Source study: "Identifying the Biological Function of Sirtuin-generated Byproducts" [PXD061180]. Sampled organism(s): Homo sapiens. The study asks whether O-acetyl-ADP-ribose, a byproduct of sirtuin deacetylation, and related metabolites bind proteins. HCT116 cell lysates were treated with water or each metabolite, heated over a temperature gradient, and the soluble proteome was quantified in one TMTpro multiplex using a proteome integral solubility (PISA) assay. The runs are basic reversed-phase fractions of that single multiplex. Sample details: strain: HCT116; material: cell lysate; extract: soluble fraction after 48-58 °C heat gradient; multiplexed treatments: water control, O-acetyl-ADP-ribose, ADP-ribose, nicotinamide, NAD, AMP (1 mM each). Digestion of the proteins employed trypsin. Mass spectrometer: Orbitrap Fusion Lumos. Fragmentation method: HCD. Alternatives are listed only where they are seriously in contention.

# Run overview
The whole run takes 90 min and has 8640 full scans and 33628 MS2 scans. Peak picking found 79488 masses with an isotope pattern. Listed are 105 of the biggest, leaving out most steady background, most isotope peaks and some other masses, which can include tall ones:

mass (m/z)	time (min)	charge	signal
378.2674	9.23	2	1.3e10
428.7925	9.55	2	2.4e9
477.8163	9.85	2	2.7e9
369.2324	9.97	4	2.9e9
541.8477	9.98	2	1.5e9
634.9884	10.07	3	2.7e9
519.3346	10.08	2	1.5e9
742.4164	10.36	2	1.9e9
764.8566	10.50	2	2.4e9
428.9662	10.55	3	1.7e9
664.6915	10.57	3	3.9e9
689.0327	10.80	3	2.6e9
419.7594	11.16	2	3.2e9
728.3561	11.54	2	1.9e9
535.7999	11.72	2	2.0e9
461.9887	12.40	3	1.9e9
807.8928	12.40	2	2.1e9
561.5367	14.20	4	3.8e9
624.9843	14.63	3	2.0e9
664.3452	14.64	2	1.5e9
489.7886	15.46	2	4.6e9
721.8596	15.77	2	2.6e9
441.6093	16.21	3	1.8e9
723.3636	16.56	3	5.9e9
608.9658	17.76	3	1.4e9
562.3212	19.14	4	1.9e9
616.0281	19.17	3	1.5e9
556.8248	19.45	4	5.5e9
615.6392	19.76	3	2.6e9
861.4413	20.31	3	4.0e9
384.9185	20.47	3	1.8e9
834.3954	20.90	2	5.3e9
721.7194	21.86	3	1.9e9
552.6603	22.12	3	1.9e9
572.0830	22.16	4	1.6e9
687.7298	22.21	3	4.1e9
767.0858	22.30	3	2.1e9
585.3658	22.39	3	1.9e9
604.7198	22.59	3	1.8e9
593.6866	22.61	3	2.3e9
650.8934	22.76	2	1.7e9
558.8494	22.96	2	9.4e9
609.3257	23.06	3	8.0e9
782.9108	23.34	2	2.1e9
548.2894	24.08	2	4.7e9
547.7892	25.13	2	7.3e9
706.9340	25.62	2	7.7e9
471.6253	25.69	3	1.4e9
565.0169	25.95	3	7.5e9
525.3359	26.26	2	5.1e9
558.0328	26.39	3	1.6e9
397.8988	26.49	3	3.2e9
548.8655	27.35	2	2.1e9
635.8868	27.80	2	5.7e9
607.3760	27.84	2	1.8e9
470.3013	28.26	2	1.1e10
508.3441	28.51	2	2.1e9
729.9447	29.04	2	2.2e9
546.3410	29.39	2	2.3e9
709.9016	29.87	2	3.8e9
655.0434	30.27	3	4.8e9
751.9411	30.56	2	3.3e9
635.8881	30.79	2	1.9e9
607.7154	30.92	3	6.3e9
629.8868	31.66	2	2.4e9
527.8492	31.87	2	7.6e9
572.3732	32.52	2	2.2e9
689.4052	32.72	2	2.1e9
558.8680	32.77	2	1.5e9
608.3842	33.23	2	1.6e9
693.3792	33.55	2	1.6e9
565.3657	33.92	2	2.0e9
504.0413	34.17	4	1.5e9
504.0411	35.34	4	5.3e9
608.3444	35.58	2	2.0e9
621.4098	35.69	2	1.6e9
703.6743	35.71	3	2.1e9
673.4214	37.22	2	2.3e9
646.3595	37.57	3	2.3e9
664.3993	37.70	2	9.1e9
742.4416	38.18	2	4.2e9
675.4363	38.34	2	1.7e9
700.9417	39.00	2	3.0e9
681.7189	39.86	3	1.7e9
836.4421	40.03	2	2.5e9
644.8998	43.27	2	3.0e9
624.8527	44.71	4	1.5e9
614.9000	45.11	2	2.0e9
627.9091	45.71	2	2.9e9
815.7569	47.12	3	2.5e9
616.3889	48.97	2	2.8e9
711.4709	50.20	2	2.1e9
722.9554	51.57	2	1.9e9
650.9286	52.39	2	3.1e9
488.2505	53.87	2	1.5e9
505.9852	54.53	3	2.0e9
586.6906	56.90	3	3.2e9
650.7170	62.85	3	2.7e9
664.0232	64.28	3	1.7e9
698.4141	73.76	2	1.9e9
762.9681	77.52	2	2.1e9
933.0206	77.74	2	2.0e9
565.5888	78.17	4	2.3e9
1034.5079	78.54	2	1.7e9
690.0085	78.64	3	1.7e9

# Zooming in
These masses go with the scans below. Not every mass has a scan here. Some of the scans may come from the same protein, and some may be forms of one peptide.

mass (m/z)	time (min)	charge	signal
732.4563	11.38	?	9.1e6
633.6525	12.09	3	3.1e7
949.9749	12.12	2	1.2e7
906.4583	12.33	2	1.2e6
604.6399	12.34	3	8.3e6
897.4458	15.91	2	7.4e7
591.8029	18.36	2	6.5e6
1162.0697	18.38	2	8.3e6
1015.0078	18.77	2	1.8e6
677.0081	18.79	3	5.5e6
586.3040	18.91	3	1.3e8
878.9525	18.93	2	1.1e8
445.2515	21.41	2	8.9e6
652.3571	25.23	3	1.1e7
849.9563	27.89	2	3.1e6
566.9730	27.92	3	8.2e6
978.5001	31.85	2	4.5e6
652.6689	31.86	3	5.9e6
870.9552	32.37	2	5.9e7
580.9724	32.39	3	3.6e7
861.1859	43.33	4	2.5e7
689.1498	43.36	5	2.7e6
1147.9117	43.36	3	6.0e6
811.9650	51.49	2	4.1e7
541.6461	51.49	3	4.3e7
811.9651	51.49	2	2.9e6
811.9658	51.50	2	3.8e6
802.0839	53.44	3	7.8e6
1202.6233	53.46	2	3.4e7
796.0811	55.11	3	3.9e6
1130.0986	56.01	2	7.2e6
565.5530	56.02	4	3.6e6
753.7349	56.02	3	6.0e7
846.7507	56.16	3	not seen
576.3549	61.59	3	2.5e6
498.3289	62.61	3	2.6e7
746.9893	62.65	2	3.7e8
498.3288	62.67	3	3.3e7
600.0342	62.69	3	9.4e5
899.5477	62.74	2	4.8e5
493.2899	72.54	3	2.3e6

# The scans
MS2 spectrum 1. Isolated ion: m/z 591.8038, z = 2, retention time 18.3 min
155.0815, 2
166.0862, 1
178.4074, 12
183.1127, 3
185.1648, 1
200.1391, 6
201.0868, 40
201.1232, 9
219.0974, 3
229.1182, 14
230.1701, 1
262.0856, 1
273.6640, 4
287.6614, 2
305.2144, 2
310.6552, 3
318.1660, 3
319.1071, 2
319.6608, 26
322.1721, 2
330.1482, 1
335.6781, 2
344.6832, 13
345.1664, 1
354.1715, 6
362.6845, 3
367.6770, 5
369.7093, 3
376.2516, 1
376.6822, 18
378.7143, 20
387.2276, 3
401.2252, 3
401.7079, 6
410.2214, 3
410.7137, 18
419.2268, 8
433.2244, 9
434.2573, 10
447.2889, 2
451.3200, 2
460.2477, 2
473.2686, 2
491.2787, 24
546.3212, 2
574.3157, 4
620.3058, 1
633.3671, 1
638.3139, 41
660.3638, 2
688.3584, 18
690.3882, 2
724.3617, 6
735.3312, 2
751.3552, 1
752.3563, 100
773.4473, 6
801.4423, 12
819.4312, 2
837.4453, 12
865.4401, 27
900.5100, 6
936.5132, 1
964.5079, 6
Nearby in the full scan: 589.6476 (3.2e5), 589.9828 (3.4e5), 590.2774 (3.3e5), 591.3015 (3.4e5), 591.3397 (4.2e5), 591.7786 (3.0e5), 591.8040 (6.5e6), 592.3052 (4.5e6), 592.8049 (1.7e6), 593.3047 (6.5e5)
Sequence: (tmtpro)-EGM(ox)NIVEA (prob. 0.99)
From: Peptidyl-prolyl cis-trans isomerase A (PPIA, P62937)
Peak identities:
y2: 219.0974
y3: 318.1660
b1: 434.2573
b2: 491.2787
b3: 638.3139
b4: 752.3563
b5: 865.4401
b6: 964.5079
y2-18: 201.0868
b2-18: 473.2686
b3-64: 574.3157
b3-18: 620.3058
b4-64: 688.3584
b4-17: 735.3312
b5-64: 801.4423
b6-64: 900.5100
a4: 724.3617
a5: 837.4453
a6: 936.5132
int VE-28: 201.1232
int VE: 229.1182
int M(ox)N: 262.0856
int GM(ox)N: 319.1071
whole tag: 305.2144

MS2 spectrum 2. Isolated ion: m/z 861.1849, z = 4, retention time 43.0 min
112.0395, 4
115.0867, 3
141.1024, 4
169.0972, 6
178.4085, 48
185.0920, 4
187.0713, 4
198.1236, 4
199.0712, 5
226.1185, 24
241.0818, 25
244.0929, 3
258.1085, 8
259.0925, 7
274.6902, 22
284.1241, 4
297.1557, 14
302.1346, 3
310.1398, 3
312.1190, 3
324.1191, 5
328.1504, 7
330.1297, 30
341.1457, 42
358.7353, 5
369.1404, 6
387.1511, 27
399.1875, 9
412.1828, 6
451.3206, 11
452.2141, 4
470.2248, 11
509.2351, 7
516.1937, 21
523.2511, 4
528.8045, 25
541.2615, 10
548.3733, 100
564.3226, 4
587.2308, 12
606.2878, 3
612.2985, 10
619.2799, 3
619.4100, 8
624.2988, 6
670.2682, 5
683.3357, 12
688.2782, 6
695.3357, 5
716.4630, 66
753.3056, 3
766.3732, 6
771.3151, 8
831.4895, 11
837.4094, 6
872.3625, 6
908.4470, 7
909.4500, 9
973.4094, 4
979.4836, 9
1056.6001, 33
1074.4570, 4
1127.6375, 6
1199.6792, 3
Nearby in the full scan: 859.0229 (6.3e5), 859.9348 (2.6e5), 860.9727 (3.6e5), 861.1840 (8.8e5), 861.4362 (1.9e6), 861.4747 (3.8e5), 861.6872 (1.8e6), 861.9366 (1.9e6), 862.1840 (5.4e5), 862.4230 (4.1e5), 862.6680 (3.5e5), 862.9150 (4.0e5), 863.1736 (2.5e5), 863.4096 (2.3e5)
Sequence: (ac)-SEAGEATTTTTTTLPQAPTEAAAAAPQDPAPK(tmtpro) (prob. 0.90)
From: Y-box-binding protein 3 (YBX3, P16989)
Peak identities:
y1: 451.3206
y2: 548.3733
y2(2+): 274.6902
y3: 619.4100
y4: 716.4630
y4(2+): 358.7353
y5: 831.4895
y7: 1056.6001
y7(2+): 528.8045
y8: 1127.6375
y8(2+): 564.3226
b2: 259.0925
b3: 330.1297
b4: 387.1511
b5: 516.1937
b6: 587.2308
b7: 688.2782
b2-18: 241.0818
b3-18: 312.1190
b4-18: 369.1404
b7-18: 670.2682
b8-18: 771.3151
b9-18: 872.3625
b10-18: 973.4094
b11-18: 1074.4570
a3: 302.1346
int AP-28: 141.1024
int AP: 169.0972
int GE: 187.0713
int PQ-28: 198.1236
int PQ: 226.1185
int QD: 244.0929
int EAG: 258.1085
int DPA: 284.1241
int PQA: 297.1557
int PTE-18: 310.1398
int PTE: 328.1504
int PQD: 341.1457
int APTE: 399.1875
int APQD: 412.1828
int PTEAA: 470.2248
int PQDPA: 509.2351
int PTEAAA: 541.2615
int PQDPAP: 606.2878
int PQAPTE: 624.2988

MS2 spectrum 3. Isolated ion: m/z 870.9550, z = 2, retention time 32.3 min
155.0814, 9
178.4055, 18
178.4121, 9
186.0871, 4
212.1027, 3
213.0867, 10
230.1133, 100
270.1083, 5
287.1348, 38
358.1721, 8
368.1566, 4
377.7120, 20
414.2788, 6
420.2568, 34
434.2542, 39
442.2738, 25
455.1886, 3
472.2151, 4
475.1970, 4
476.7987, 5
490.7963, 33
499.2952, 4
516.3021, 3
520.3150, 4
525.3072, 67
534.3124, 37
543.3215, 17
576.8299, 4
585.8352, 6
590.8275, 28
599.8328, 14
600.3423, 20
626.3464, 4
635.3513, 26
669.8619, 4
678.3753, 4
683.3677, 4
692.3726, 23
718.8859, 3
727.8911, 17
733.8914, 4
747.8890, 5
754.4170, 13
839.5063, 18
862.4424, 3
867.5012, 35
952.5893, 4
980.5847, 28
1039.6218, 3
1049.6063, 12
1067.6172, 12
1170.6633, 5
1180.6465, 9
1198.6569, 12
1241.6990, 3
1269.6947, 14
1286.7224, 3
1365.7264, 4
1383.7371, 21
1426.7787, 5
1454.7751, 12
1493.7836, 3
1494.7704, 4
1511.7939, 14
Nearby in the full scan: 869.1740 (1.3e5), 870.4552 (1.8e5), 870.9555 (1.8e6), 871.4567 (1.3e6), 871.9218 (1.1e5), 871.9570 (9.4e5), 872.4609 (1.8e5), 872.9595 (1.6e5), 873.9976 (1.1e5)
Sequence: (tmtpro)-HTGPGILSMANAGPN (prob. 0.99)
From: Peptidyl-prolyl cis-trans isomerase A (PPIA, P62937)
Peak identities:
y2: 230.1133
y3: 287.1348
y4: 358.1721
y5: 472.2151
b1: 442.2738
b2: 543.3215
b3: 600.3423
b5: 754.4170
b6: 867.5012
b7: 980.5847
b7(2+): 490.7963
b8: 1067.6172
b8(2+): 534.3124
b9: 1198.6569
b9(2+): 599.8328
b10: 1269.6947
b10(2+): 635.3513
b11: 1383.7371
b11(2+): 692.3726
b12: 1454.7751
b12(2+): 727.8911
b13: 1511.7939
y2-18: 212.1027
y2-17: 213.0867
y3-17: 270.1083
y5-17: 455.1886
b2-18: 525.3072
b8-18: 1049.6063
b9-18: 1180.6465
b9-18(2+): 590.8275
b10-18(2+): 626.3464
b11-18: 1365.7264
b11-18(2+): 683.3677
b12-18(2+): 718.8859
b13-18: 1493.7836
b13-17: 1494.7704
b13-17(2+): 747.8890
a1: 414.2788
a6: 839.5063
a7: 952.5893
a8: 1039.6218
a9: 1170.6633
a10: 1241.6990
a12: 1426.7787
prec-17(2+): 862.4424
int GP: 155.0814
int AN: 186.0871

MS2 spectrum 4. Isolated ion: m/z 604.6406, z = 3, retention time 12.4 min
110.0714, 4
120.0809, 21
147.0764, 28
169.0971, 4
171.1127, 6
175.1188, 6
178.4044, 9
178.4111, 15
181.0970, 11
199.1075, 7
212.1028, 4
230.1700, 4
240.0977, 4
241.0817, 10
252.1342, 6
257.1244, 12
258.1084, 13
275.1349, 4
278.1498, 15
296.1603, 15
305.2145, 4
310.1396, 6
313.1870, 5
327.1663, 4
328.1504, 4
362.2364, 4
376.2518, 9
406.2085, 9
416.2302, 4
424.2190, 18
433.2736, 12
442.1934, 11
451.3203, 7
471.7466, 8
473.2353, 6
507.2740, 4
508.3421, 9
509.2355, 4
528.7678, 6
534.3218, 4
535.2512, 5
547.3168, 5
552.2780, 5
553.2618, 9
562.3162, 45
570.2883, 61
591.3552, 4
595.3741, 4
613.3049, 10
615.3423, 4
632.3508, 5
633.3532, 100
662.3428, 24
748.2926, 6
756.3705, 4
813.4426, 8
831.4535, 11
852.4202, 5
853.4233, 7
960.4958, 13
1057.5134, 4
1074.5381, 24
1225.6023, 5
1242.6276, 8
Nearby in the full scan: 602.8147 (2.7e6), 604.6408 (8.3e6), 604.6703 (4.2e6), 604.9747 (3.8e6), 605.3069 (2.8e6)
Sequence: (tmtpro)-AGEAPTENPAPPTQQ (prob. 0.99)
From: Y-box-binding protein 3 (YBX3, P16989)
Peak identities:
y1: 147.0764
y2: 275.1349
y4: 473.2353
y5: 570.2883
y8: 852.4202
b1: 376.2518
b2: 433.2736
b3: 562.3162
b4: 633.3532
b6: 831.4535
b7: 960.4958
b8: 1074.5381
b10: 1242.6276
y2-18: 257.1244
y2-17: 258.1084
y5-18: 552.2780
y5-17: 553.2618
b4-18: 615.3423
b6-18: 813.4426
b8-17: 1057.5134
b10-17: 1225.6023
a3: 534.3218
int AP: 169.0971
int PT-28: 171.1127
int PT-18: 181.0970
int PT: 199.1075
int NP: 212.1028
int PPT-18: 278.1498
int PPT: 296.1603
int PTE-18: 310.1396
int PTQ: 327.1663
int PTE: 328.1504
int PPTQ: 424.2190
int PTEN: 442.1934
whole tag: 305.2145

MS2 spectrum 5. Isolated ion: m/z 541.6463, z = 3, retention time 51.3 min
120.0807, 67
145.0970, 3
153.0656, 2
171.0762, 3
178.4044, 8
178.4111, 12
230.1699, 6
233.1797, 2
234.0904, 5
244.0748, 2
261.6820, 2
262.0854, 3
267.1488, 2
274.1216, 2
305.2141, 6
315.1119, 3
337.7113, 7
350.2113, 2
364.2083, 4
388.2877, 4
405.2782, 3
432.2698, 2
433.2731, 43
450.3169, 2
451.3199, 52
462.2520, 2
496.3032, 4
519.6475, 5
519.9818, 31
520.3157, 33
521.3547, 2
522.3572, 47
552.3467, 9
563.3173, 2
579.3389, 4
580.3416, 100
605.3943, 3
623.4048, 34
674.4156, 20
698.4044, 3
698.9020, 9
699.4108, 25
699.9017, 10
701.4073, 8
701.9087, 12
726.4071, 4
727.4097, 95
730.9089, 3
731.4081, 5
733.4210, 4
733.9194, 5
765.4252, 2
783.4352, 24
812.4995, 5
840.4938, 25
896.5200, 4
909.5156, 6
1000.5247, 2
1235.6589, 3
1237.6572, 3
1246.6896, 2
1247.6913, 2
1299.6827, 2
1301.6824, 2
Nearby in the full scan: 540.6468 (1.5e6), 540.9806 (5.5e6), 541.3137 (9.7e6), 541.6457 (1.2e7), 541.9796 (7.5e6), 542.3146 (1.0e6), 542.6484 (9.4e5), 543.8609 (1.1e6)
Sequence: (tmtpro)-QFFIC(cam)TAK(tmtpro) (prob. 0.99)
From: Peptidyl-prolyl cis-trans isomerase A (PPIA, P62937) (or a close relative)
Peak identities:
y1: 451.3199
y2: 522.3572
y2(2+): 261.6820
y3: 623.4048
y4: 783.4352
y5: 896.5200
b1: 433.2731
b2: 580.3416
b3: 727.4097
b4: 840.4938
b5: 1000.5247
y3-18: 605.3943
y4-18: 765.4252
b2-17: 563.3173
a1: 405.2782
a2: 552.3467
a3: 699.4108
a4: 812.4995
int C(cam)T-28: 234.0904
int C(cam)T-18: 244.0748
int C(cam)T: 262.0854
int IC(cam): 274.1216
immonium F: 120.0807
whole tag: 305.2141

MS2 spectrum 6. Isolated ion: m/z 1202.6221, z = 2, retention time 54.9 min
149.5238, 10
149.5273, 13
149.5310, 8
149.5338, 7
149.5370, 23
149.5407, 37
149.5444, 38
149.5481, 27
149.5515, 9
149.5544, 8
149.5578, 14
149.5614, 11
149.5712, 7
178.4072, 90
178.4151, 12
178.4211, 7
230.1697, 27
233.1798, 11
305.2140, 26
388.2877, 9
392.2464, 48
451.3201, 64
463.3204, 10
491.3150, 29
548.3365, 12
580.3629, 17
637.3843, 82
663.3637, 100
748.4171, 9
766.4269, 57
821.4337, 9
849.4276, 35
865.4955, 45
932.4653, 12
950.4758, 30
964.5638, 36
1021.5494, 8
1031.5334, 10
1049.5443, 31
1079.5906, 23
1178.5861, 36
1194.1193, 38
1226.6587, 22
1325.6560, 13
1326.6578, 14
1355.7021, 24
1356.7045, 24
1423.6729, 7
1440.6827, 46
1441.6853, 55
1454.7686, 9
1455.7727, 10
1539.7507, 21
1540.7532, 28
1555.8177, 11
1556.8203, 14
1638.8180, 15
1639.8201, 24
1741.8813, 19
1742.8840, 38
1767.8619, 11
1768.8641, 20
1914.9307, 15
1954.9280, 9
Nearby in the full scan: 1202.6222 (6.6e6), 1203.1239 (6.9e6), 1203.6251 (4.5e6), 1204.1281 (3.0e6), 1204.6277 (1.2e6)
Sequence: (tmtpro)-SVGDGETVEFDVVEGEK(tmtpro) (prob. 0.99)
From: Y-box-binding protein 3 (YBX3, P16989) (or a close relative)
Peak identities:
y1: 451.3201
y2: 580.3629
y3: 637.3843
y4: 766.4269
y5: 865.4955
y6: 964.5638
y7: 1079.5906
y8: 1226.6587
y9: 1355.7021
y10: 1454.7686
y11: 1555.8177
y13: 1741.8813
b1: 392.2464
b2: 491.3150
b3: 548.3365
b4: 663.3637
b6: 849.4276
b7: 950.4758
b8: 1049.5443
b9: 1178.5861
b10: 1325.6560
b11: 1440.6827
b12: 1539.7507
b13: 1638.8180
b14: 1767.8619
y4-18: 748.4171
b7-18: 932.4653
b8-18: 1031.5334
a2: 463.3204
a6: 821.4337
a8: 1021.5494
prec-17(2+): 1194.1193
whole tag: 305.2140
b10 isotope: 1326.6578
y9 isotope: 1356.7045
b11 isotope: 1441.6853
y10 isotope: 1455.7727
b12 isotope: 1540.7532
y11 isotope: 1556.8203
b13 isotope: 1639.8201
y13 isotope: 1742.8840
b14 isotope: 1768.8641

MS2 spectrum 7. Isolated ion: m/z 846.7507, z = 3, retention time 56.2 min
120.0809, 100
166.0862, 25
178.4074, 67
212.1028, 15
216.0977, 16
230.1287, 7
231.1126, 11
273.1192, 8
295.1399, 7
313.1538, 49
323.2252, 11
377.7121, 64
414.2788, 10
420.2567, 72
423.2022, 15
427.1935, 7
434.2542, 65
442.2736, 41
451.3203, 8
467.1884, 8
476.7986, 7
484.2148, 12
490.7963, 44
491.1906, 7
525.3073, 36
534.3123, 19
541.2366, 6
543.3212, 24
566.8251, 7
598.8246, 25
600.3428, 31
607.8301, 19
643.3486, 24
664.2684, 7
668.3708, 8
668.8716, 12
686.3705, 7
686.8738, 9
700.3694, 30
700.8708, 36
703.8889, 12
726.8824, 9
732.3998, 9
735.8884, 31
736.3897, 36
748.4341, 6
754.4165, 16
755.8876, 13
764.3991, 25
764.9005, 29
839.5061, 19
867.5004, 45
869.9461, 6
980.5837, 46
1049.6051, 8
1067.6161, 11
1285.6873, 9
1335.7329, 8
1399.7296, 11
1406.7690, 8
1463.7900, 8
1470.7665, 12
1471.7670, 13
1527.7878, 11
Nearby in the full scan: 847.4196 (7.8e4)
Compared with scan 3, this peptide measures about 797.33 Da heavier. The peaks in common include scan 3's b2, b3, b5, b6, b7, b7(2+), b8 and b8(2+).
Sequence: (tmtpro)-HTGPGILSM(ox)ANAGPNTNGSQFF (prob. 0.99)
From: Peptidyl-prolyl cis-trans isomerase A (PPIA, P62937)
Peak identities:
y1: 166.0862
y2: 313.1538
b1: 442.2736
b2: 543.3212
b3: 600.3428
b5: 754.4165
b5(2+): 377.7121
b6: 867.5004
b6(2+): 434.2542
b7: 980.5837
b7(2+): 490.7963
b8: 1067.6161
b8(2+): 534.3123
b9(2+): 607.8301
b10: 1285.6873
b10(2+): 643.3486
b11: 1399.7296
b11(2+): 700.3694
b12: 1470.7665
b12(2+): 735.8884
b13: 1527.7878
b13(2+): 764.3991
b15(2+): 869.9461
y3-18: 423.2022
b2-18: 525.3073
b8-18: 1049.6051
b9-18(2+): 598.8246
b11-64: 1335.7329
b12-64: 1406.7690
b12-18(2+): 726.8824
b13-64: 1463.7900
b13-17(2+): 755.8876
a1: 414.2788
a6: 839.5061
int PN: 212.1028
int NT: 216.0977
int TNG: 273.1192
int PNTN: 427.1935
int PNTNG: 484.2148
immonium F: 120.0809
b11(2+) isotope: 700.8708
b12(2+) isotope: 736.3897
b13(2+) isotope: 764.9005
b12 isotope: 1471.7670

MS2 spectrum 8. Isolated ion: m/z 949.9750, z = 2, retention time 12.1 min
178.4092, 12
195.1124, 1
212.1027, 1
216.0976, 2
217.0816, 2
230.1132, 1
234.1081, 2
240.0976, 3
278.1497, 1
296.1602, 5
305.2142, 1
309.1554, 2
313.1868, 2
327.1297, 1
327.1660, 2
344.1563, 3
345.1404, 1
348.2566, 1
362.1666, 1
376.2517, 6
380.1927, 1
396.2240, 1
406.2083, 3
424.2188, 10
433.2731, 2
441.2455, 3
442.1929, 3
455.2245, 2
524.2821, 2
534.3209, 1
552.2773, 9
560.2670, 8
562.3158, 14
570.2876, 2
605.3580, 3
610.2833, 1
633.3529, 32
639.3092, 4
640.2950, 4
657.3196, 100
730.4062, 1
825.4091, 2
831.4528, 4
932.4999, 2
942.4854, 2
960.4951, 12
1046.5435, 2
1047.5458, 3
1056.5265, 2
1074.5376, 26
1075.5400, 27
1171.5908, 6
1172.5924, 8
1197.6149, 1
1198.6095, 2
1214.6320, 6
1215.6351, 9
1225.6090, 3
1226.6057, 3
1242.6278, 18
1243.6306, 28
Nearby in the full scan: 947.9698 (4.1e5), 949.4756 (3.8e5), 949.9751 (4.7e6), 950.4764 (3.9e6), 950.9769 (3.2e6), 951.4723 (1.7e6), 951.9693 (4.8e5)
Compared with scan 4, this peptide measures about 87.04 Da heavier. Shared peaks include that scan's b1, b2, b3, b4, b6, b7, b8 and b10. Moved by the same mass: scan 4's y1 to 234.1081 (y2 here), y2 to 362.1666 (y3 here), y4 to 560.2670 (y5 here), y5 to 657.3196 (y6 here).
Sequence: (tmtpro)-AGEAPTENPAPPTQQS (prob. 0.99)
From: Y-box-binding protein 3 (YBX3, P16989)
Peak identities:
y2: 234.1081
y3: 362.1666
y5: 560.2670
y6: 657.3196
y8: 825.4091
b1: 376.2517
b2: 433.2731
b3: 562.3158
b4: 633.3529
b5: 730.4062
b6: 831.4528
b7: 960.4951
b8: 1074.5376
b9: 1171.5908
b10: 1242.6278
y2-18: 216.0976
y2-17: 217.0816
y3-18: 344.1563
y3-17: 345.1404
y6-18: 639.3092
y6-17: 640.2950
b7-18: 942.4854
b8-18: 1056.5265
b10-17: 1225.6090
a1: 348.2566
a3: 534.3209
a4: 605.3580
a7: 932.4999
a8: 1046.5435
a10: 1214.6320
int PP: 195.1124
int NP: 212.1027
int TQ: 230.1132
int PPT-18: 278.1497
int PPT: 296.1602
int PTQ-18: 309.1554
int PTQ: 327.1660
int NPAP: 380.1927
int PPTQ: 424.2188
int PTEN: 442.1929
int PTQQ: 455.2245
int PPTQQ: 552.2773
int PTENPA: 610.2833
whole tag: 305.2142
a8 isotope: 1047.5458
b8 isotope: 1075.5400
b9 isotope: 1172.5924
b10-17 isotope: 1226.6057

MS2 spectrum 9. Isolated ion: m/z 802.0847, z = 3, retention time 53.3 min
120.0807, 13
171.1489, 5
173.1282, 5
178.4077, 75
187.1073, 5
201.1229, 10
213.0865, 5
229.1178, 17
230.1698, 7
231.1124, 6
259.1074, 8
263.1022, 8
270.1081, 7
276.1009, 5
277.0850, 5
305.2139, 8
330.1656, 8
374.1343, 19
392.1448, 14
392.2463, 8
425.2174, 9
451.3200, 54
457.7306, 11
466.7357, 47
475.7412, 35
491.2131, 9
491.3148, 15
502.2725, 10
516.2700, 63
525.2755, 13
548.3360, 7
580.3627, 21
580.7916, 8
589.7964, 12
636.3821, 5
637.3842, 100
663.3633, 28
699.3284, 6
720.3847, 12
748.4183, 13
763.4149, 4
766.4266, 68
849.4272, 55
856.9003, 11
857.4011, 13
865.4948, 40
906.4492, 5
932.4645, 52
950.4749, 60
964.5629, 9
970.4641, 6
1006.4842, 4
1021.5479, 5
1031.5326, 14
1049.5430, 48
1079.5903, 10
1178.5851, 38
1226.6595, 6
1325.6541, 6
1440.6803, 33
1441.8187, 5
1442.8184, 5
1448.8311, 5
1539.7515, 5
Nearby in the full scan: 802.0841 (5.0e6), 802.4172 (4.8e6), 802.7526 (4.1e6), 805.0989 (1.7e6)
The same neutral mass as scan 6, at another charge, but 2 min earlier. Recurring here: scan 6's y1, y2, y3, y4, y5, y6, y7 and y8.
Sequence: (tmtpro)-SVGDGETVEFDVVEGEK(tmtpro) (prob. 0.99)
From: Y-box-binding protein 3 (YBX3, P16989) (or a close relative)
Peak identities:
y1: 451.3200
y2: 580.3627
y3: 637.3842
y4: 766.4266
y5: 865.4948
y6: 964.5629
y7: 1079.5903
y8: 1226.6595
b1: 392.2463
b2: 491.3148
b3: 548.3360
b4: 663.3633
b5: 720.3847
b6: 849.4272
b7: 950.4749
b8: 1049.5430
b9: 1178.5851
b10: 1325.6541
b11: 1440.6803
b12: 1539.7515
y4-18: 748.4183
b7-18: 932.4645
b8-18: 1031.5326
a8: 1021.5479
int TV-28: 173.1282
int TV: 201.1229
int VE: 229.1178
int FD: 263.1022
int ETV: 330.1656
int EFD-18: 374.1343
int EFD: 392.1448
int VEFD: 491.2131
immonium F: 120.0807
whole tag: 305.2139

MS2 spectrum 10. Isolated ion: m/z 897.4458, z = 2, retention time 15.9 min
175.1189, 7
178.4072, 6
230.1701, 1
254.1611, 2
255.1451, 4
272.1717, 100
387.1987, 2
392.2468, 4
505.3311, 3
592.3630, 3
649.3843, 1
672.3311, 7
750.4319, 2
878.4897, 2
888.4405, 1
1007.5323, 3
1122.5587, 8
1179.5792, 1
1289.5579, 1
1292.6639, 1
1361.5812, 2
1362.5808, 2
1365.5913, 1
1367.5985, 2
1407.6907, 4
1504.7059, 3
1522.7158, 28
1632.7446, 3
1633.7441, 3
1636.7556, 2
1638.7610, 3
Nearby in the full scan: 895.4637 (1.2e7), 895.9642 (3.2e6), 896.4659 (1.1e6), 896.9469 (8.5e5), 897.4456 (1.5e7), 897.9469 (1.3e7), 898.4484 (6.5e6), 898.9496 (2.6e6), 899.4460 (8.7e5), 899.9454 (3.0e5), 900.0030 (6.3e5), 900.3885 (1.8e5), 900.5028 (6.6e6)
Sequence: (tmtpro)-SLSGTQEDGLDDPR (prob. 0.99)
From: Alpha-2-macroglobulin receptor-associated protein (LRPAP1, P30533)
Peak identities:
y1: 175.1189
y2: 272.1717
y3: 387.1987
y6: 672.3311
y12: 1289.5579
b1: 392.2468
b2: 505.3311
b3: 592.3630
b4: 649.3843
b5: 750.4319
b6: 878.4897
b7: 1007.5323
b8: 1122.5587
b9: 1179.5792
b10: 1292.6639
b11: 1407.6907
b12: 1522.7158
y2-18: 254.1611
y2-17: 255.1451
b12-18: 1504.7059
prec-18(2+): 888.4405

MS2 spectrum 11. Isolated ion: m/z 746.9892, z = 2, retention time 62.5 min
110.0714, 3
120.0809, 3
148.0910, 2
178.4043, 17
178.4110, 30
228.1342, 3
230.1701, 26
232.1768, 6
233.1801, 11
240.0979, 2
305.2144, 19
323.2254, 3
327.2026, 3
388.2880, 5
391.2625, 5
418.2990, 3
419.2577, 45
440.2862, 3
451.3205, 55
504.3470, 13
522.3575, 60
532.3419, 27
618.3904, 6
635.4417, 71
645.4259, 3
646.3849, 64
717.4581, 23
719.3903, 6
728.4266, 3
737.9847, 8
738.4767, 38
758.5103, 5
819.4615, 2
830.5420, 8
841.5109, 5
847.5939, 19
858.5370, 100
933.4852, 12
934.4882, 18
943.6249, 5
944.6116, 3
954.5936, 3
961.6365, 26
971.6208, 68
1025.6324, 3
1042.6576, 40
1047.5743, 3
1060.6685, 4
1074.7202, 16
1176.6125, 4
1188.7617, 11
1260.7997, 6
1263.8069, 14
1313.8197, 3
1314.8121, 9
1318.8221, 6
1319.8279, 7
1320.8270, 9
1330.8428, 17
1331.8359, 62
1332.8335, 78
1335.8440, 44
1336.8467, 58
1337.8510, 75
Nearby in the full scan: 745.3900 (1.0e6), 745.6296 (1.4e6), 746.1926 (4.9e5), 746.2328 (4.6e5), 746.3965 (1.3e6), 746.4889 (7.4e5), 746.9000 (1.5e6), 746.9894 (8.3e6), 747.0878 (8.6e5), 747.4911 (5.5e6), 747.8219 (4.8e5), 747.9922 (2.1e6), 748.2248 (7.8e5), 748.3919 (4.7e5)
Sequence: (tmtpro)-NLNVILAK(tmtpro) (prob. 0.99)
From: Alpha-2-macroglobulin receptor-associated protein (LRPAP1, P30533)
Peak identities:
y1: 451.3205
y2: 522.3575
y3: 635.4417
y5: 847.5939
y6: 961.6365
y7: 1074.7202
b1: 419.2577
b2: 532.3419
b3: 646.3849
b5: 858.5370
b6: 971.6208
b7: 1042.6576
y6-17: 944.6116
b4-17: 728.4266
b5-17: 841.5109
b6-17: 954.5936
b7-17: 1025.6324
a1: 391.2625
a2: 504.3470
a3: 618.3904
a5: 830.5420
a6: 943.6249
prec-18(2+): 737.9847
prec-17(2+): 738.4767
int LN: 228.1342
int LNV: 327.2026
int LNVI: 440.2862
whole tag: 305.2144

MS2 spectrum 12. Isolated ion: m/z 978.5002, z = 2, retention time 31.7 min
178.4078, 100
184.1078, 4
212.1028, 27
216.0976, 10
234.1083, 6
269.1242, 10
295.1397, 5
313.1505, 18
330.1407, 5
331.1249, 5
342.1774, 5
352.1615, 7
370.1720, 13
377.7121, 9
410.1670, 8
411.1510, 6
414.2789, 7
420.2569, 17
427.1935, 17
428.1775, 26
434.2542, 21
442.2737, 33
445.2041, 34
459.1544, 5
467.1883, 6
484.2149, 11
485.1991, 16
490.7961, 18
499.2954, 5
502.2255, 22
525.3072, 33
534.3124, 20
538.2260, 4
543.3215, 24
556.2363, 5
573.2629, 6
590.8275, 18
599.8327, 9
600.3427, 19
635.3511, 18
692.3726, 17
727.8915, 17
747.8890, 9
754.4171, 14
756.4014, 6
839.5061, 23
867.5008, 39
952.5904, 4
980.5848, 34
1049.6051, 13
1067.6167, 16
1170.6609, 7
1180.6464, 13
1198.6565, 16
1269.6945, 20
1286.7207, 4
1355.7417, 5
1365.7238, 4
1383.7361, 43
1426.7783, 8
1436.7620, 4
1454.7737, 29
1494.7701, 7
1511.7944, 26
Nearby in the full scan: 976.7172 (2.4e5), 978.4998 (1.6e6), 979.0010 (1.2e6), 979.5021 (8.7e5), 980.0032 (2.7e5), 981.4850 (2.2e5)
Against scan 3, the neutral mass is about 215.09 Da heavier. The peaks in common include scan 3's b9(2+), b10, b10(2+), b11, b11(2+), b12, b12(2+) and b13. Shifted by that mass: scan 3's y2 to 445.2041 (y4 here), y3 to 502.2255 (y5 here), y4 to 573.2629 (y6 here).
Sequence: (tmtpro)-HTGPGILSMANAGPNTN (prob. 0.99)
From: Peptidyl-prolyl cis-trans isomerase A (PPIA, P62937)
Peak identities:
y2: 234.1083
y4: 445.2041
y5: 502.2255
y6: 573.2629
b1: 442.2737
b2: 543.3215
b3: 600.3427
b5: 754.4171
b6: 867.5008
b7: 980.5848
b8: 1067.6167
b8(2+): 534.3124
b9: 1198.6565
b9(2+): 599.8327
b10: 1269.6945
b10(2+): 635.3511
b11: 1383.7361
b11(2+): 692.3726
b12: 1454.7737
b12(2+): 727.8915
b13: 1511.7944
b13(2+): 756.4014
y2-18: 216.0976
y3-18: 330.1407
y3-17: 331.1249
y4-18: 427.1935
y4-17: 428.1775
y5-18: 484.2149
y5-17: 485.1991
y6-17: 556.2363
b2-18: 525.3072
b8-18: 1049.6051
b9-18: 1180.6464
b9-18(2+): 590.8275
b11-18: 1365.7238
b12-18: 1436.7620
b13-17: 1494.7701
b13-17(2+): 747.8890
a1: 414.2789
a6: 839.5061
a7: 952.5904
a9: 1170.6609
a11: 1355.7417
a12: 1426.7783
int PN-28: 184.1078
int PN: 212.1028
int GPN: 269.1242
int PNT-18: 295.1397
int PNT: 313.1505
int GPNT: 370.1720

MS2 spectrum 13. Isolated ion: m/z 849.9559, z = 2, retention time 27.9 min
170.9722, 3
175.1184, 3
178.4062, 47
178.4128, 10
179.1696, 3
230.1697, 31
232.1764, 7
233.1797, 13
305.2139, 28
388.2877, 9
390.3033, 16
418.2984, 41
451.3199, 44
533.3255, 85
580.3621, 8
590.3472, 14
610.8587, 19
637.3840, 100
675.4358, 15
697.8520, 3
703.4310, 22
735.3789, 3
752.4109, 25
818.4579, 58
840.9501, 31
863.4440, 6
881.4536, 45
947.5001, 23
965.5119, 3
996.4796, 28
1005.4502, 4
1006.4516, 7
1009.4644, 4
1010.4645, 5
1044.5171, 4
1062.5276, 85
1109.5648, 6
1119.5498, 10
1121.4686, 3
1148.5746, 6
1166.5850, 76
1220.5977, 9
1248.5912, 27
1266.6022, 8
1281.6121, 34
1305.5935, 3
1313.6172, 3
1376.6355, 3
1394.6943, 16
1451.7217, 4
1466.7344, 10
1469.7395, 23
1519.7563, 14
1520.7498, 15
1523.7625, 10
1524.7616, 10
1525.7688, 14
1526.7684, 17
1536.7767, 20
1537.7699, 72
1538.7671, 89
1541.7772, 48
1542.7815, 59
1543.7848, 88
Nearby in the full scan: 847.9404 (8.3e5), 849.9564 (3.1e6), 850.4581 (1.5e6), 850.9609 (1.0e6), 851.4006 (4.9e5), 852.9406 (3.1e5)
Sequence: (tmtpro)-LDGLDEDGEK(tmtpro) (prob. 0.99)
From: Alpha-2-macroglobulin receptor-associated protein (LRPAP1, P30533)
Peak identities:
y1: 451.3199
y2: 580.3621
y3: 637.3840
y4: 752.4109
y5: 881.4536
y6: 996.4796
y7: 1109.5648
y8: 1166.5850
y9: 1281.6121
b1: 418.2984
b2: 533.3255
b3: 590.3472
b4: 703.4310
b5: 818.4579
b6: 947.5001
b7: 1062.5276
b8: 1119.5498
b9: 1248.5912
y4-17: 735.3789
y5-18: 863.4440
y8-18: 1148.5746
b7-18: 1044.5171
a1: 390.3033
a4: 675.4358
a9: 1220.5977
prec-18(2+): 840.9501
whole tag: 305.2139

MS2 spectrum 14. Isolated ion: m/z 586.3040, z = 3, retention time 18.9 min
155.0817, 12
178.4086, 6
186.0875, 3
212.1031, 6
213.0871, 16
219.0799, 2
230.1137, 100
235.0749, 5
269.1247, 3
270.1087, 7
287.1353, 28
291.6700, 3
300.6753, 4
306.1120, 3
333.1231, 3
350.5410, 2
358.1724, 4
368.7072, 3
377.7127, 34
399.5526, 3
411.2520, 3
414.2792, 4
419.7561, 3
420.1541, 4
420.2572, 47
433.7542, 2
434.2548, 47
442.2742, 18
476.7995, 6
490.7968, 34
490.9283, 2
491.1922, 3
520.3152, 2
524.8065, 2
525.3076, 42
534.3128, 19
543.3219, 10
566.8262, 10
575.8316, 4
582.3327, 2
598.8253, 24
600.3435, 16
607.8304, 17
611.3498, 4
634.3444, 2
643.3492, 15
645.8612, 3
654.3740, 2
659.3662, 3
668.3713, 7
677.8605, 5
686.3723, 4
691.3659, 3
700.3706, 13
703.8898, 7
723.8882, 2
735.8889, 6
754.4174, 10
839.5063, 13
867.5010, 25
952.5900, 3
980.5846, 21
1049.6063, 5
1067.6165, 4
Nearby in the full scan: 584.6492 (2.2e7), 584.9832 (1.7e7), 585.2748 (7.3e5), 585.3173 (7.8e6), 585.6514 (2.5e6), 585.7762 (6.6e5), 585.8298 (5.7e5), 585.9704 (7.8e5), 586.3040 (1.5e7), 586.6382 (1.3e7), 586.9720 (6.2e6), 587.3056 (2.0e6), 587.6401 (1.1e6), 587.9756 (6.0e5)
Relative to scan 3, the neutral mass is about 15.99 Da heavier. The peaks in common include scan 3's b6, b7, b7(2+), b8, b8(2+), y2, y3 and y4. Moved by the same mass, divided by the ion's charge: scan 3's b9(2+) to 607.8304, b10(2+) to 643.3492, b11(2+) to 700.3706, b12(2+) to 735.8889.
Sequence: (tmtpro)-HTGPGILSM(ox)ANAGPN (prob. 0.99)
From: Peptidyl-prolyl cis-trans isomerase A (PPIA, P62937)
Peak identities:
y2: 230.1137
y3: 287.1353
y4: 358.1724
b1: 442.2742
b2: 543.3219
b3: 600.3435
b3(2+): 300.6753
b5: 754.4174
b5(2+): 377.7127
b6: 867.5010
b6(2+): 434.2548
b7: 980.5846
b7(2+): 490.7968
b8: 1067.6165
b8(2+): 534.3128
b9(2+): 607.8304
b10(2+): 643.3492
b11(2+): 700.3706
b12(2+): 735.8889
y2-18: 212.1031
y2-17: 213.0871
y3-18: 269.1247
y3-17: 270.1087
b2-18: 525.3076
b3-18: 582.3327
b3-18(2+): 291.6700
b5-18(2+): 368.7072
b8-18: 1049.6063
b9-18(2+): 598.8253
b10-18(2+): 634.3444
b11-18(2+): 691.3659
a1: 414.2792
a6: 839.5063
a7: 952.5900
int GP: 155.0817
int AN: 186.0875
int M(ox)A: 219.0799
int SM(ox): 235.0749
int SM(ox)A: 306.1120
int M(ox)AN: 333.1231
int SM(ox)AN: 420.1541

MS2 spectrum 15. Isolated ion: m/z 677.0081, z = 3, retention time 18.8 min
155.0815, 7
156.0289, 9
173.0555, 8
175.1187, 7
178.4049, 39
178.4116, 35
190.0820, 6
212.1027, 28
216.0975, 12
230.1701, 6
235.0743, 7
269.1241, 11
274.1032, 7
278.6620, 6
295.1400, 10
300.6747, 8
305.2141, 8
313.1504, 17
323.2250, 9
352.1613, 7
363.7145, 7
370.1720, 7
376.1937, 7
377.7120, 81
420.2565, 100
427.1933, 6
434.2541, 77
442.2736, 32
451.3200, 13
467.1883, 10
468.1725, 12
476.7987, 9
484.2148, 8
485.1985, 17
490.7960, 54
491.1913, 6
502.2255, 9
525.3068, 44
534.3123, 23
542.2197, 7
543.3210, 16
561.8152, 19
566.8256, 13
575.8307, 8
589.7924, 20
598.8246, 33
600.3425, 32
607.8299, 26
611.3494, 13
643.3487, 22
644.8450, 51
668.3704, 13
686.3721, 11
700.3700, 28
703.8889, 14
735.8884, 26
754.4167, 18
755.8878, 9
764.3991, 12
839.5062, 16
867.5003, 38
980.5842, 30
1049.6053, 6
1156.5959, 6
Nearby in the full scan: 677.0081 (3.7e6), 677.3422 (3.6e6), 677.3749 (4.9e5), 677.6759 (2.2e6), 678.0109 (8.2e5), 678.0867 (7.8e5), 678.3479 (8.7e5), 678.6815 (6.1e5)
Compared with scan 14, the neutral mass is about 272.11 Da heavier. The peaks in common include scan 14's b6(2+), b7, b7(2+), b8(2+), b9(2+), b10(2+), b11(2+) and b12(2+). Moved by the same mass: that scan's y2 to 502.2255 (y5 here).
Sequence: (tmtpro)-HTGPGILSM(ox)ANAGPNTNG (prob. 0.99)
From: Peptidyl-prolyl cis-trans isomerase A (PPIA, P62937)
Peak identities:
y2: 190.0820
y5: 502.2255
b1: 442.2736
b2: 543.3210
b3: 600.3425
b3(2+): 300.6747
b5: 754.4167
b5(2+): 377.7120
b6: 867.5003
b6(2+): 434.2541
b7: 980.5842
b7(2+): 490.7960
b8(2+): 534.3123
b9(2+): 607.8299
b10(2+): 643.3487
b11(2+): 700.3700
b12(2+): 735.8884
b13(2+): 764.3991
y2-17: 173.0555
y3-17: 274.1032
y5-18: 484.2148
y5-17: 485.1985
y6-17: 542.2197
b2-18: 525.3068
b8-18: 1049.6053
b9-18(2+): 598.8246
b13-17(2+): 755.8878
a6: 839.5062
int GP: 155.0815
int PN: 212.1027
int NT: 216.0975
int SM(ox): 235.0743
int GPN: 269.1241
int PNT-18: 295.1400
int PNT: 313.1504
int GPNT: 370.1720
int PNTN: 427.1933
whole tag: 305.2141

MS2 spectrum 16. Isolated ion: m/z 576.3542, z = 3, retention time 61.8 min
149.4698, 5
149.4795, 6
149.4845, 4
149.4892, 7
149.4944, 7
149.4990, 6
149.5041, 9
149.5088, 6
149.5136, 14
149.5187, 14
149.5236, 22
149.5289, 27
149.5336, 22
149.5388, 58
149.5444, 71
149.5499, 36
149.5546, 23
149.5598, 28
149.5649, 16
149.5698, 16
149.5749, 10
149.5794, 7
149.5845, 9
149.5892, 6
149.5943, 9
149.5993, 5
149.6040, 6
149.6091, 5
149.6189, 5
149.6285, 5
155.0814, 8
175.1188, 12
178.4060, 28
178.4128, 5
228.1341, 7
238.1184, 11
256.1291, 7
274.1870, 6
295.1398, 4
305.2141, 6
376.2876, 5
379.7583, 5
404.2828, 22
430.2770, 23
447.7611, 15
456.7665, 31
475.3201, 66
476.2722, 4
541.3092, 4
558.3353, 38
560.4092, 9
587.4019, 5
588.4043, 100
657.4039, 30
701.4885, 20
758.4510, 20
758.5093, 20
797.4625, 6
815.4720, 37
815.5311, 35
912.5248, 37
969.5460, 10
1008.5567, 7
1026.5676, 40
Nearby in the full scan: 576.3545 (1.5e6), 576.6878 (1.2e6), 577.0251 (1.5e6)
Sequence: (tmtpro)-VAILGGPGTVQGVVR (prob. 0.99)
From: Copper chaperone for superoxide dismutase (CCS, O14618)
Peak identities:
y1: 175.1188
y2: 274.1870
y4: 430.2770
y5: 558.3353
y6: 657.4039
y7: 758.4510
y8: 815.4720
y9: 912.5248
y9(2+): 456.7665
y10: 969.5460
y11: 1026.5676
b1: 404.2828
b2: 475.3201
b3: 588.4043
b4: 701.4885
b5: 758.5093
b6: 815.5311
y5-17: 541.3092
y8-18: 797.4625
y9-18(2+): 447.7611
y10-18(2+): 476.2722
y11-18: 1008.5567
a1: 376.2876
a3: 560.4092
int GP: 155.0814
int VQ: 228.1341
int PGT-18: 238.1184
int PGT: 256.1291
whole tag: 305.2141

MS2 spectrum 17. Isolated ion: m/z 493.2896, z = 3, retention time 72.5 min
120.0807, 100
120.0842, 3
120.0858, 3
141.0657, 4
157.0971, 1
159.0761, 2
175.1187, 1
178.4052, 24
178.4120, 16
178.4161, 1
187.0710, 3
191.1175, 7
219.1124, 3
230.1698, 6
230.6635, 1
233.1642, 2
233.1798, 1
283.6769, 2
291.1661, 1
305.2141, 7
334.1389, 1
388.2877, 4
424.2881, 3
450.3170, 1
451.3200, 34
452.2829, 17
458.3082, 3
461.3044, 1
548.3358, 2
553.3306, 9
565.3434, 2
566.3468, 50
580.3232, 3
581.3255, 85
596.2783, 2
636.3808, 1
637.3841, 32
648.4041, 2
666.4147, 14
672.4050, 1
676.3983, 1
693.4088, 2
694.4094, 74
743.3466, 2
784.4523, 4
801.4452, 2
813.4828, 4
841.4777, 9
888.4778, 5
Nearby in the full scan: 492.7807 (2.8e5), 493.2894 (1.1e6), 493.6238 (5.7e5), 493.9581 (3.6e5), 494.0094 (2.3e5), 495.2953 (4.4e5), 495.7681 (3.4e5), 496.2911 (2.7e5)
Sequence: (tmtpro)-FELFADK(tmtpro) (prob. 0.99)
From: Peptidyl-prolyl cis-trans isomerase A (PPIA, P62937)
Peak identities:
y1: 451.3200
y2: 566.3468
y2(2+): 283.6769
y3: 637.3841
y4: 784.4523
b1: 452.2829
b2: 581.3255
b3: 694.4094
b4: 841.4777
y2-18: 548.3358
b3-18: 676.3983
a1: 424.2881
a2: 553.3306
a3: 666.4147
a4: 813.4828
int AD-28: 159.0761
int AD: 187.0710
int FA-28: 191.1175
int FA: 219.1124
int FAD: 334.1389
immonium F: 120.0807
whole tag: 305.2141

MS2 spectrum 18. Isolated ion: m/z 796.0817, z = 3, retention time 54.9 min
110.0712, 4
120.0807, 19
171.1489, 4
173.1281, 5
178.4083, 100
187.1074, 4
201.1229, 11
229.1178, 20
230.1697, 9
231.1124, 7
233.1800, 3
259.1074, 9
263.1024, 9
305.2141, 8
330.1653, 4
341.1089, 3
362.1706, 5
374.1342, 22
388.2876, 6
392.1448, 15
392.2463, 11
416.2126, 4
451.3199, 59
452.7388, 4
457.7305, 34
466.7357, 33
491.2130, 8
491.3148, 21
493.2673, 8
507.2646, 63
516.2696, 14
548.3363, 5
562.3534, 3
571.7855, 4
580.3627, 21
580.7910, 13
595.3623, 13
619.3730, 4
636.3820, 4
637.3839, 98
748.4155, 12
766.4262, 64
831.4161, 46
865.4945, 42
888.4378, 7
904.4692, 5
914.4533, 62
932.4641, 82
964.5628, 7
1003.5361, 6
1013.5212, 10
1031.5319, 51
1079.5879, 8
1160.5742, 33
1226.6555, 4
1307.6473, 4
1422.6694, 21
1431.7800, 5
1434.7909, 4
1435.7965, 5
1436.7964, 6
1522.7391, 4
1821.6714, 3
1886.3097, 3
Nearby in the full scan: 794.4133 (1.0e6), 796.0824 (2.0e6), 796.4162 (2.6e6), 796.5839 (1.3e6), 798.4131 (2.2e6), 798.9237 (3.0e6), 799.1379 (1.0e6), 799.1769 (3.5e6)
Compared with scan 6, the neutral mass is about 18.01 Da lighter. Shared peaks include scan 6's y1, y2, y3, y4, y5, y6, y7 and y8. Shifted by that mass: that scan's b6 to 831.4161, b7 to 932.4641, b8 to 1031.5319, b9 to 1160.5742, b10 to 1307.6473.
Sequence: (tmtpro)-SVGD(-h2o)GETVEFDVVEGEK(tmtpro) (prob. 0.60) / (tmtpro)-SVGDGE(-h2o)TVEFDVVEGEK(tmtpro) (prob. 0.30)
Positional isomers that this scan does not fully resolve.
From: Y-box-binding protein 3 (YBX3, P16989) (or a close relative)
Peak identities, taking the likeliest candidate:
y1: 451.3199
y2: 580.3627
y3: 637.3839
y4: 766.4262
y5: 865.4945
y6: 964.5628
y7: 1079.5879
y8: 1226.6555
b1: 392.2463
b2: 491.3148
b3: 548.3363
b6: 831.4161
b7: 932.4641
b8: 1031.5319
b9: 1160.5742
b10: 1307.6473
b11: 1422.6694
y2-18: 562.3534
y3-18: 619.3730
y4-18: 748.4155
b7-18: 914.4533
b8-18: 1013.5212
a7: 904.4692
a8: 1003.5361
int TV-28: 173.1281
int TV: 201.1229
int VE: 229.1178
int FD: 263.1024
int ETV: 330.1653
int GD(-h2o)GE: 341.1089
int FDV: 362.1706
int EFD-18: 374.1342
int EFD: 392.1448
int VEFD: 491.2130
immonium F: 120.0807
whole tag: 305.2141

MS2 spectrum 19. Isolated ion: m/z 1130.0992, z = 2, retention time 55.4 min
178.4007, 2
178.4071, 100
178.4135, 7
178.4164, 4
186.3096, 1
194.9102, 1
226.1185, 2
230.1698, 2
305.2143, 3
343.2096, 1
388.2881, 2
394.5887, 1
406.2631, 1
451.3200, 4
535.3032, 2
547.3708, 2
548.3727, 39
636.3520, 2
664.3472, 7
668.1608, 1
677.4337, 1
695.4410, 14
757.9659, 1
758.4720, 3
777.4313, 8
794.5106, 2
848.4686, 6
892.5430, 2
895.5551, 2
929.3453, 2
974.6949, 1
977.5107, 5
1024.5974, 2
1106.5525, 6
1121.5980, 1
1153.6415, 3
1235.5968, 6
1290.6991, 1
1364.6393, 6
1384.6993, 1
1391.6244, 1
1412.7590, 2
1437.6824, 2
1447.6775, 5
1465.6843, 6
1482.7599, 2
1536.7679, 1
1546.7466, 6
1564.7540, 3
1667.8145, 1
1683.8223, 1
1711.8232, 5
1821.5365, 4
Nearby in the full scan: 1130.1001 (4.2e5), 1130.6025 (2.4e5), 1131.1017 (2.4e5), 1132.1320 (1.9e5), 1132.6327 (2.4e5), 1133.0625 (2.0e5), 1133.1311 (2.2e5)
Sequence: (tmtpro)-TEEIAEEEETVFPK(tmtpro) (prob. 0.99)
From: Nucleolar RNA helicase 2 (DDX21, Q9NR30)
Peak identities:
y1: 451.3200
y2: 548.3727
y3: 695.4410
y4: 794.5106
y5: 895.5551
y6: 1024.5974
y7: 1153.6415
y10: 1482.7599
b1: 406.2631
b2: 535.3032
b3: 664.3472
b4: 777.4313
b5: 848.4686
b6: 977.5107
b7: 1106.5525
b8: 1235.5968
b9: 1364.6393
b10: 1465.6843
b11: 1564.7540
b12: 1711.8232
y3-18: 677.4337
b10-18: 1447.6775
b11-18: 1546.7466
a3: 636.3520
a10: 1437.6824
a11: 1536.7679
a12: 1683.8223
whole tag: 305.2143

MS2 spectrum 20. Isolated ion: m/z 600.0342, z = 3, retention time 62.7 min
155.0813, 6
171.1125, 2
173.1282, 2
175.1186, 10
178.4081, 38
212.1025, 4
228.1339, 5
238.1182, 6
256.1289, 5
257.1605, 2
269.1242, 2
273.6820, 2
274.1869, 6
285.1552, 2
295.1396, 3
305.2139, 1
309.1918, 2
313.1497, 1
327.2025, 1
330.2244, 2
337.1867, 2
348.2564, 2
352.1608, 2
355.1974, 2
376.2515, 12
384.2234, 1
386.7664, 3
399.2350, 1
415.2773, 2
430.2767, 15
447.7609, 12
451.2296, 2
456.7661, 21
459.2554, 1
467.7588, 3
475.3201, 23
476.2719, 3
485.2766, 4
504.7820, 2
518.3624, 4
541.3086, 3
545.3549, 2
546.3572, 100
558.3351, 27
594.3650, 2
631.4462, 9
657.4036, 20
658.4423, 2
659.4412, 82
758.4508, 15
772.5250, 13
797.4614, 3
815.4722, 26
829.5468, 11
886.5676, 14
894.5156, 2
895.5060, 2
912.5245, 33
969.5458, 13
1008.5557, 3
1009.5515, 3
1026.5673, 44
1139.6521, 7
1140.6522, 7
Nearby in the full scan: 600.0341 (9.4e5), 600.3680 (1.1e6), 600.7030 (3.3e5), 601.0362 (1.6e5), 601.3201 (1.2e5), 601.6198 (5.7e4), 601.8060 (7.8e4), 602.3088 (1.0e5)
Compared with scan 16, this peptide measures about 71.04 Da heavier. Shared peaks include that scan's y5, y6, y7, y8, y9, y9(2+), y10 and y11. Moved by the same mass: that scan's b1 to 475.3201 (b2 here), b2 to 546.3572 (b3 here), b3 to 659.4412 (b4 here), b4 to 772.5250 (b5 here), b5 to 829.5468 (b6 here).
Sequence: (tmtpro)-AVAILGGPGTVQGVVR (prob. 0.99)
From: Copper chaperone for superoxide dismutase (CCS, O14618)
Peak identities:
y1: 175.1186
y2: 274.1869
y4: 430.2767
y5: 558.3351
y6: 657.4036
y7: 758.4508
y8: 815.4722
y9: 912.5245
y9(2+): 456.7661
y10: 969.5458
y10(2+): 485.2766
y11: 1026.5673
y12: 1139.6521
b1: 376.2515
b2: 475.3201
b3: 546.3572
b4: 659.4412
b5: 772.5250
b6: 829.5468
b7: 886.5676
y2-17: 257.1605
y5-17: 541.3086
y8-18: 797.4614
y8-18(2+): 399.2350
y9-18: 894.5156
y9-17: 895.5060
y9-18(2+): 447.7609
y10-18(2+): 476.2719
y11-18: 1008.5557
y11-18(2+): 504.7820
a1: 348.2564
a3: 518.3624
a4: 631.4462
int GP: 155.0813
int VA: 171.1125
int GGP: 212.1025
int VQ: 228.1339
int PGT-18: 238.1182
int PGT: 256.1289
int GGPG: 269.1242
int VQG: 285.1552
int GPGT: 313.1497
int PGTV: 355.1974
int VQGV: 384.2234
whole tag: 305.2139
y11-18 isotope: 1009.5515
y12 isotope: 1140.6522

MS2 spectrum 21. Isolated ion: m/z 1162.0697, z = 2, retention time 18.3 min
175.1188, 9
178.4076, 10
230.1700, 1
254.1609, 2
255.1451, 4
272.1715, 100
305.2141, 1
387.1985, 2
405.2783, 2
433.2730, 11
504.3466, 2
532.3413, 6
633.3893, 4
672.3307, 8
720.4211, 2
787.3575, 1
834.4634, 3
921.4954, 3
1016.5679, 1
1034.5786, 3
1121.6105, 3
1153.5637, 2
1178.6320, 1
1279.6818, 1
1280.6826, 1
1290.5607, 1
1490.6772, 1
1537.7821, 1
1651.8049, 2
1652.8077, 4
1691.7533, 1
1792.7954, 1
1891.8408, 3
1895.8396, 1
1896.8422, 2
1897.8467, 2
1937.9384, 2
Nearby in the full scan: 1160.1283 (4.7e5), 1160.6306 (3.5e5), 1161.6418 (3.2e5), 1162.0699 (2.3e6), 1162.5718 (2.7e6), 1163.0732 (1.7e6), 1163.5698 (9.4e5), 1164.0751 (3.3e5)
Relative to scan 10, this peptide measures about 529.25 Da heavier. The peaks in common include that scan's y1, y2, y3 and y6. Moved by the same mass: scan 10's b1 to 921.4954 (b6 here), b2 to 1034.5786 (b7 here), b3 to 1121.6105 (b8 here), b4 to 1178.6320 (b9 here), b5 to 1279.6818 (b10 here).
Sequence: (tmtpro)-QVTSNSLSGTQEDGLDDPR (prob. 0.99)
From: Alpha-2-macroglobulin receptor-associated protein (LRPAP1, P30533)
Peak identities:
y1: 175.1188
y2: 272.1715
y3: 387.1985
y6: 672.3307
y7: 787.3575
b1: 433.2730
b2: 532.3413
b3: 633.3893
b4: 720.4211
b5: 834.4634
b6: 921.4954
b7: 1034.5786
b8: 1121.6105
b9: 1178.6320
b10: 1279.6818
b13: 1651.8049
y2-18: 254.1609
y2-17: 255.1451
b7-18: 1016.5679
a1: 405.2783
a2: 504.3466
prec-17(2+): 1153.5637
whole tag: 305.2141
b10 isotope: 1280.6826
b13 isotope: 1652.8077

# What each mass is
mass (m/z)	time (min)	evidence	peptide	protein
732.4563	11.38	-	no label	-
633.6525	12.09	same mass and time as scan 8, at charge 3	(tmtpro)-AGEAPTENPAPPTQQS	YBX3
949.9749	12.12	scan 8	(tmtpro)-AGEAPTENPAPPTQQS	YBX3
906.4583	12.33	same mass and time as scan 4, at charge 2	(tmtpro)-AGEAPTENPAPPTQQ	YBX3
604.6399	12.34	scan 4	(tmtpro)-AGEAPTENPAPPTQQ	YBX3
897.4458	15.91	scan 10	(tmtpro)-SLSGTQEDGLDDPR	LRPAP1
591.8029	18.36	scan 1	(tmtpro)-EGM(ox)NIVEA	PPIA
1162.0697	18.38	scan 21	(tmtpro)-QVTSNSLSGTQEDGLDDPR	LRPAP1
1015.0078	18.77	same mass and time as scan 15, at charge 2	(tmtpro)-HTGPGILSM(ox)ANAGPNTNG	PPIA
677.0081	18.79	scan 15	(tmtpro)-HTGPGILSM(ox)ANAGPNTNG	PPIA
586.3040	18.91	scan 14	(tmtpro)-HTGPGILSM(ox)ANAGPN	PPIA
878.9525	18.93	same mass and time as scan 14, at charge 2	(tmtpro)-HTGPGILSM(ox)ANAGPN	PPIA
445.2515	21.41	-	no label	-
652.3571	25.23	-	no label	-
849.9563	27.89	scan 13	(tmtpro)-LDGLDEDGEK(tmtpro)	LRPAP1
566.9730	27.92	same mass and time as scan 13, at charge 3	(tmtpro)-LDGLDEDGEK(tmtpro)	LRPAP1
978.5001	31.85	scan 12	(tmtpro)-HTGPGILSMANAGPNTN	PPIA
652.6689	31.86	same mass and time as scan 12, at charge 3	(tmtpro)-HTGPGILSMANAGPNTN	PPIA
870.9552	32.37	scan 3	(tmtpro)-HTGPGILSMANAGPN	PPIA
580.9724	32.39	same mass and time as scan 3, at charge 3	(tmtpro)-HTGPGILSMANAGPN	PPIA
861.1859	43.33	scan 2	(ac)-SEAGEATTTTTTTLPQAPTEAAAAAPQDPAPK(tmtpro)	YBX3
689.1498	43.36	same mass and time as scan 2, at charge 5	(ac)-SEAGEATTTTTTTLPQAPTEAAAAAPQDPAPK(tmtpro)	YBX3
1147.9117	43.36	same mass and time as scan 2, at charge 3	(ac)-SEAGEATTTTTTTLPQAPTEAAAAAPQDPAPK(tmtpro)	YBX3
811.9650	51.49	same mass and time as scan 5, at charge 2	(tmtpro)-QFFIC(cam)TAK(tmtpro)	PPIA (or a close relative)
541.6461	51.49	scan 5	(tmtpro)-QFFIC(cam)TAK(tmtpro)	PPIA (or a close relative)
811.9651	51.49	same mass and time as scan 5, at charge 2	(tmtpro)-QFFIC(cam)TAK(tmtpro)	PPIA (or a close relative)
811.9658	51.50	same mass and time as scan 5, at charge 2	(tmtpro)-QFFIC(cam)TAK(tmtpro)	PPIA (or a close relative)
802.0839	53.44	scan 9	(tmtpro)-SVGDGETVEFDVVEGEK(tmtpro)	YBX3 (or a close relative)
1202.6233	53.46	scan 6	(tmtpro)-SVGDGETVEFDVVEGEK(tmtpro)	YBX3 (or a close relative)
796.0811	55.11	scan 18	(tmtpro)-SVGD(-h2o)GETVEFDVVEGEK(tmtpro) (site uncertain)	YBX3 (or a close relative)
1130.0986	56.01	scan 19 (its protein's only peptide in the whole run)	(tmtpro)-TEEIAEEEETVFPK(tmtpro)	DDX21 (rests on one peptide)
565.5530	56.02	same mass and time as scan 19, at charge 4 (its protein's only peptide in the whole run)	(tmtpro)-TEEIAEEEETVFPK(tmtpro)	DDX21 (rests on one peptide)
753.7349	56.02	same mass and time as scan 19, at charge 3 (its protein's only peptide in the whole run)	(tmtpro)-TEEIAEEEETVFPK(tmtpro)	DDX21 (rests on one peptide)
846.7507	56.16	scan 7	(tmtpro)-HTGPGILSM(ox)ANAGPNTNGSQFF	PPIA
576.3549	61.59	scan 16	(tmtpro)-VAILGGPGTVQGVVR	CCS
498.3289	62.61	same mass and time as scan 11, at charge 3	(tmtpro)-NLNVILAK(tmtpro)	LRPAP1
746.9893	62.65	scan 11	(tmtpro)-NLNVILAK(tmtpro)	LRPAP1
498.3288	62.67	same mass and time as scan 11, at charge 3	(tmtpro)-NLNVILAK(tmtpro)	LRPAP1
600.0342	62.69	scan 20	(tmtpro)-AVAILGGPGTVQGVVR	CCS
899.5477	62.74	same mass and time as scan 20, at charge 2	(tmtpro)-AVAILGGPGTVQGVVR	CCS
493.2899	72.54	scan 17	(tmtpro)-FELFADK(tmtpro)	PPIA

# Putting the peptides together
- Scans 1, 3, 5, 7, 12, 14, 15 and 17: 7 peptides of Peptidyl-prolyl cis-trans isomerase A (PPIA, P62937). These scans cover residues 22-28, 92-118 and 134-141 of its 165 residues. 1 of the peptides could also come from a close relative.
- Scans 2, 4, 6, 8, 9 and 18: 4 peptides of Y-box-binding protein 3 (YBX3, P16989). These scans cover residues 2-33, 134-150 and 354-369 of its 372 residues. 1 of the peptides could also come from a close relative.
- Scans 10, 11, 13 and 21: 4 peptides of Alpha-2-macroglobulin receptor-associated protein (LRPAP1, P30533). These scans cover residues 98-107, 114-121 and 132-150 of its 357 residues.
- Scans 16 and 20: 2 peptides of Copper chaperone for superoxide dismutase (CCS, O14618). These scans cover residues 89-104 of its 274 residues.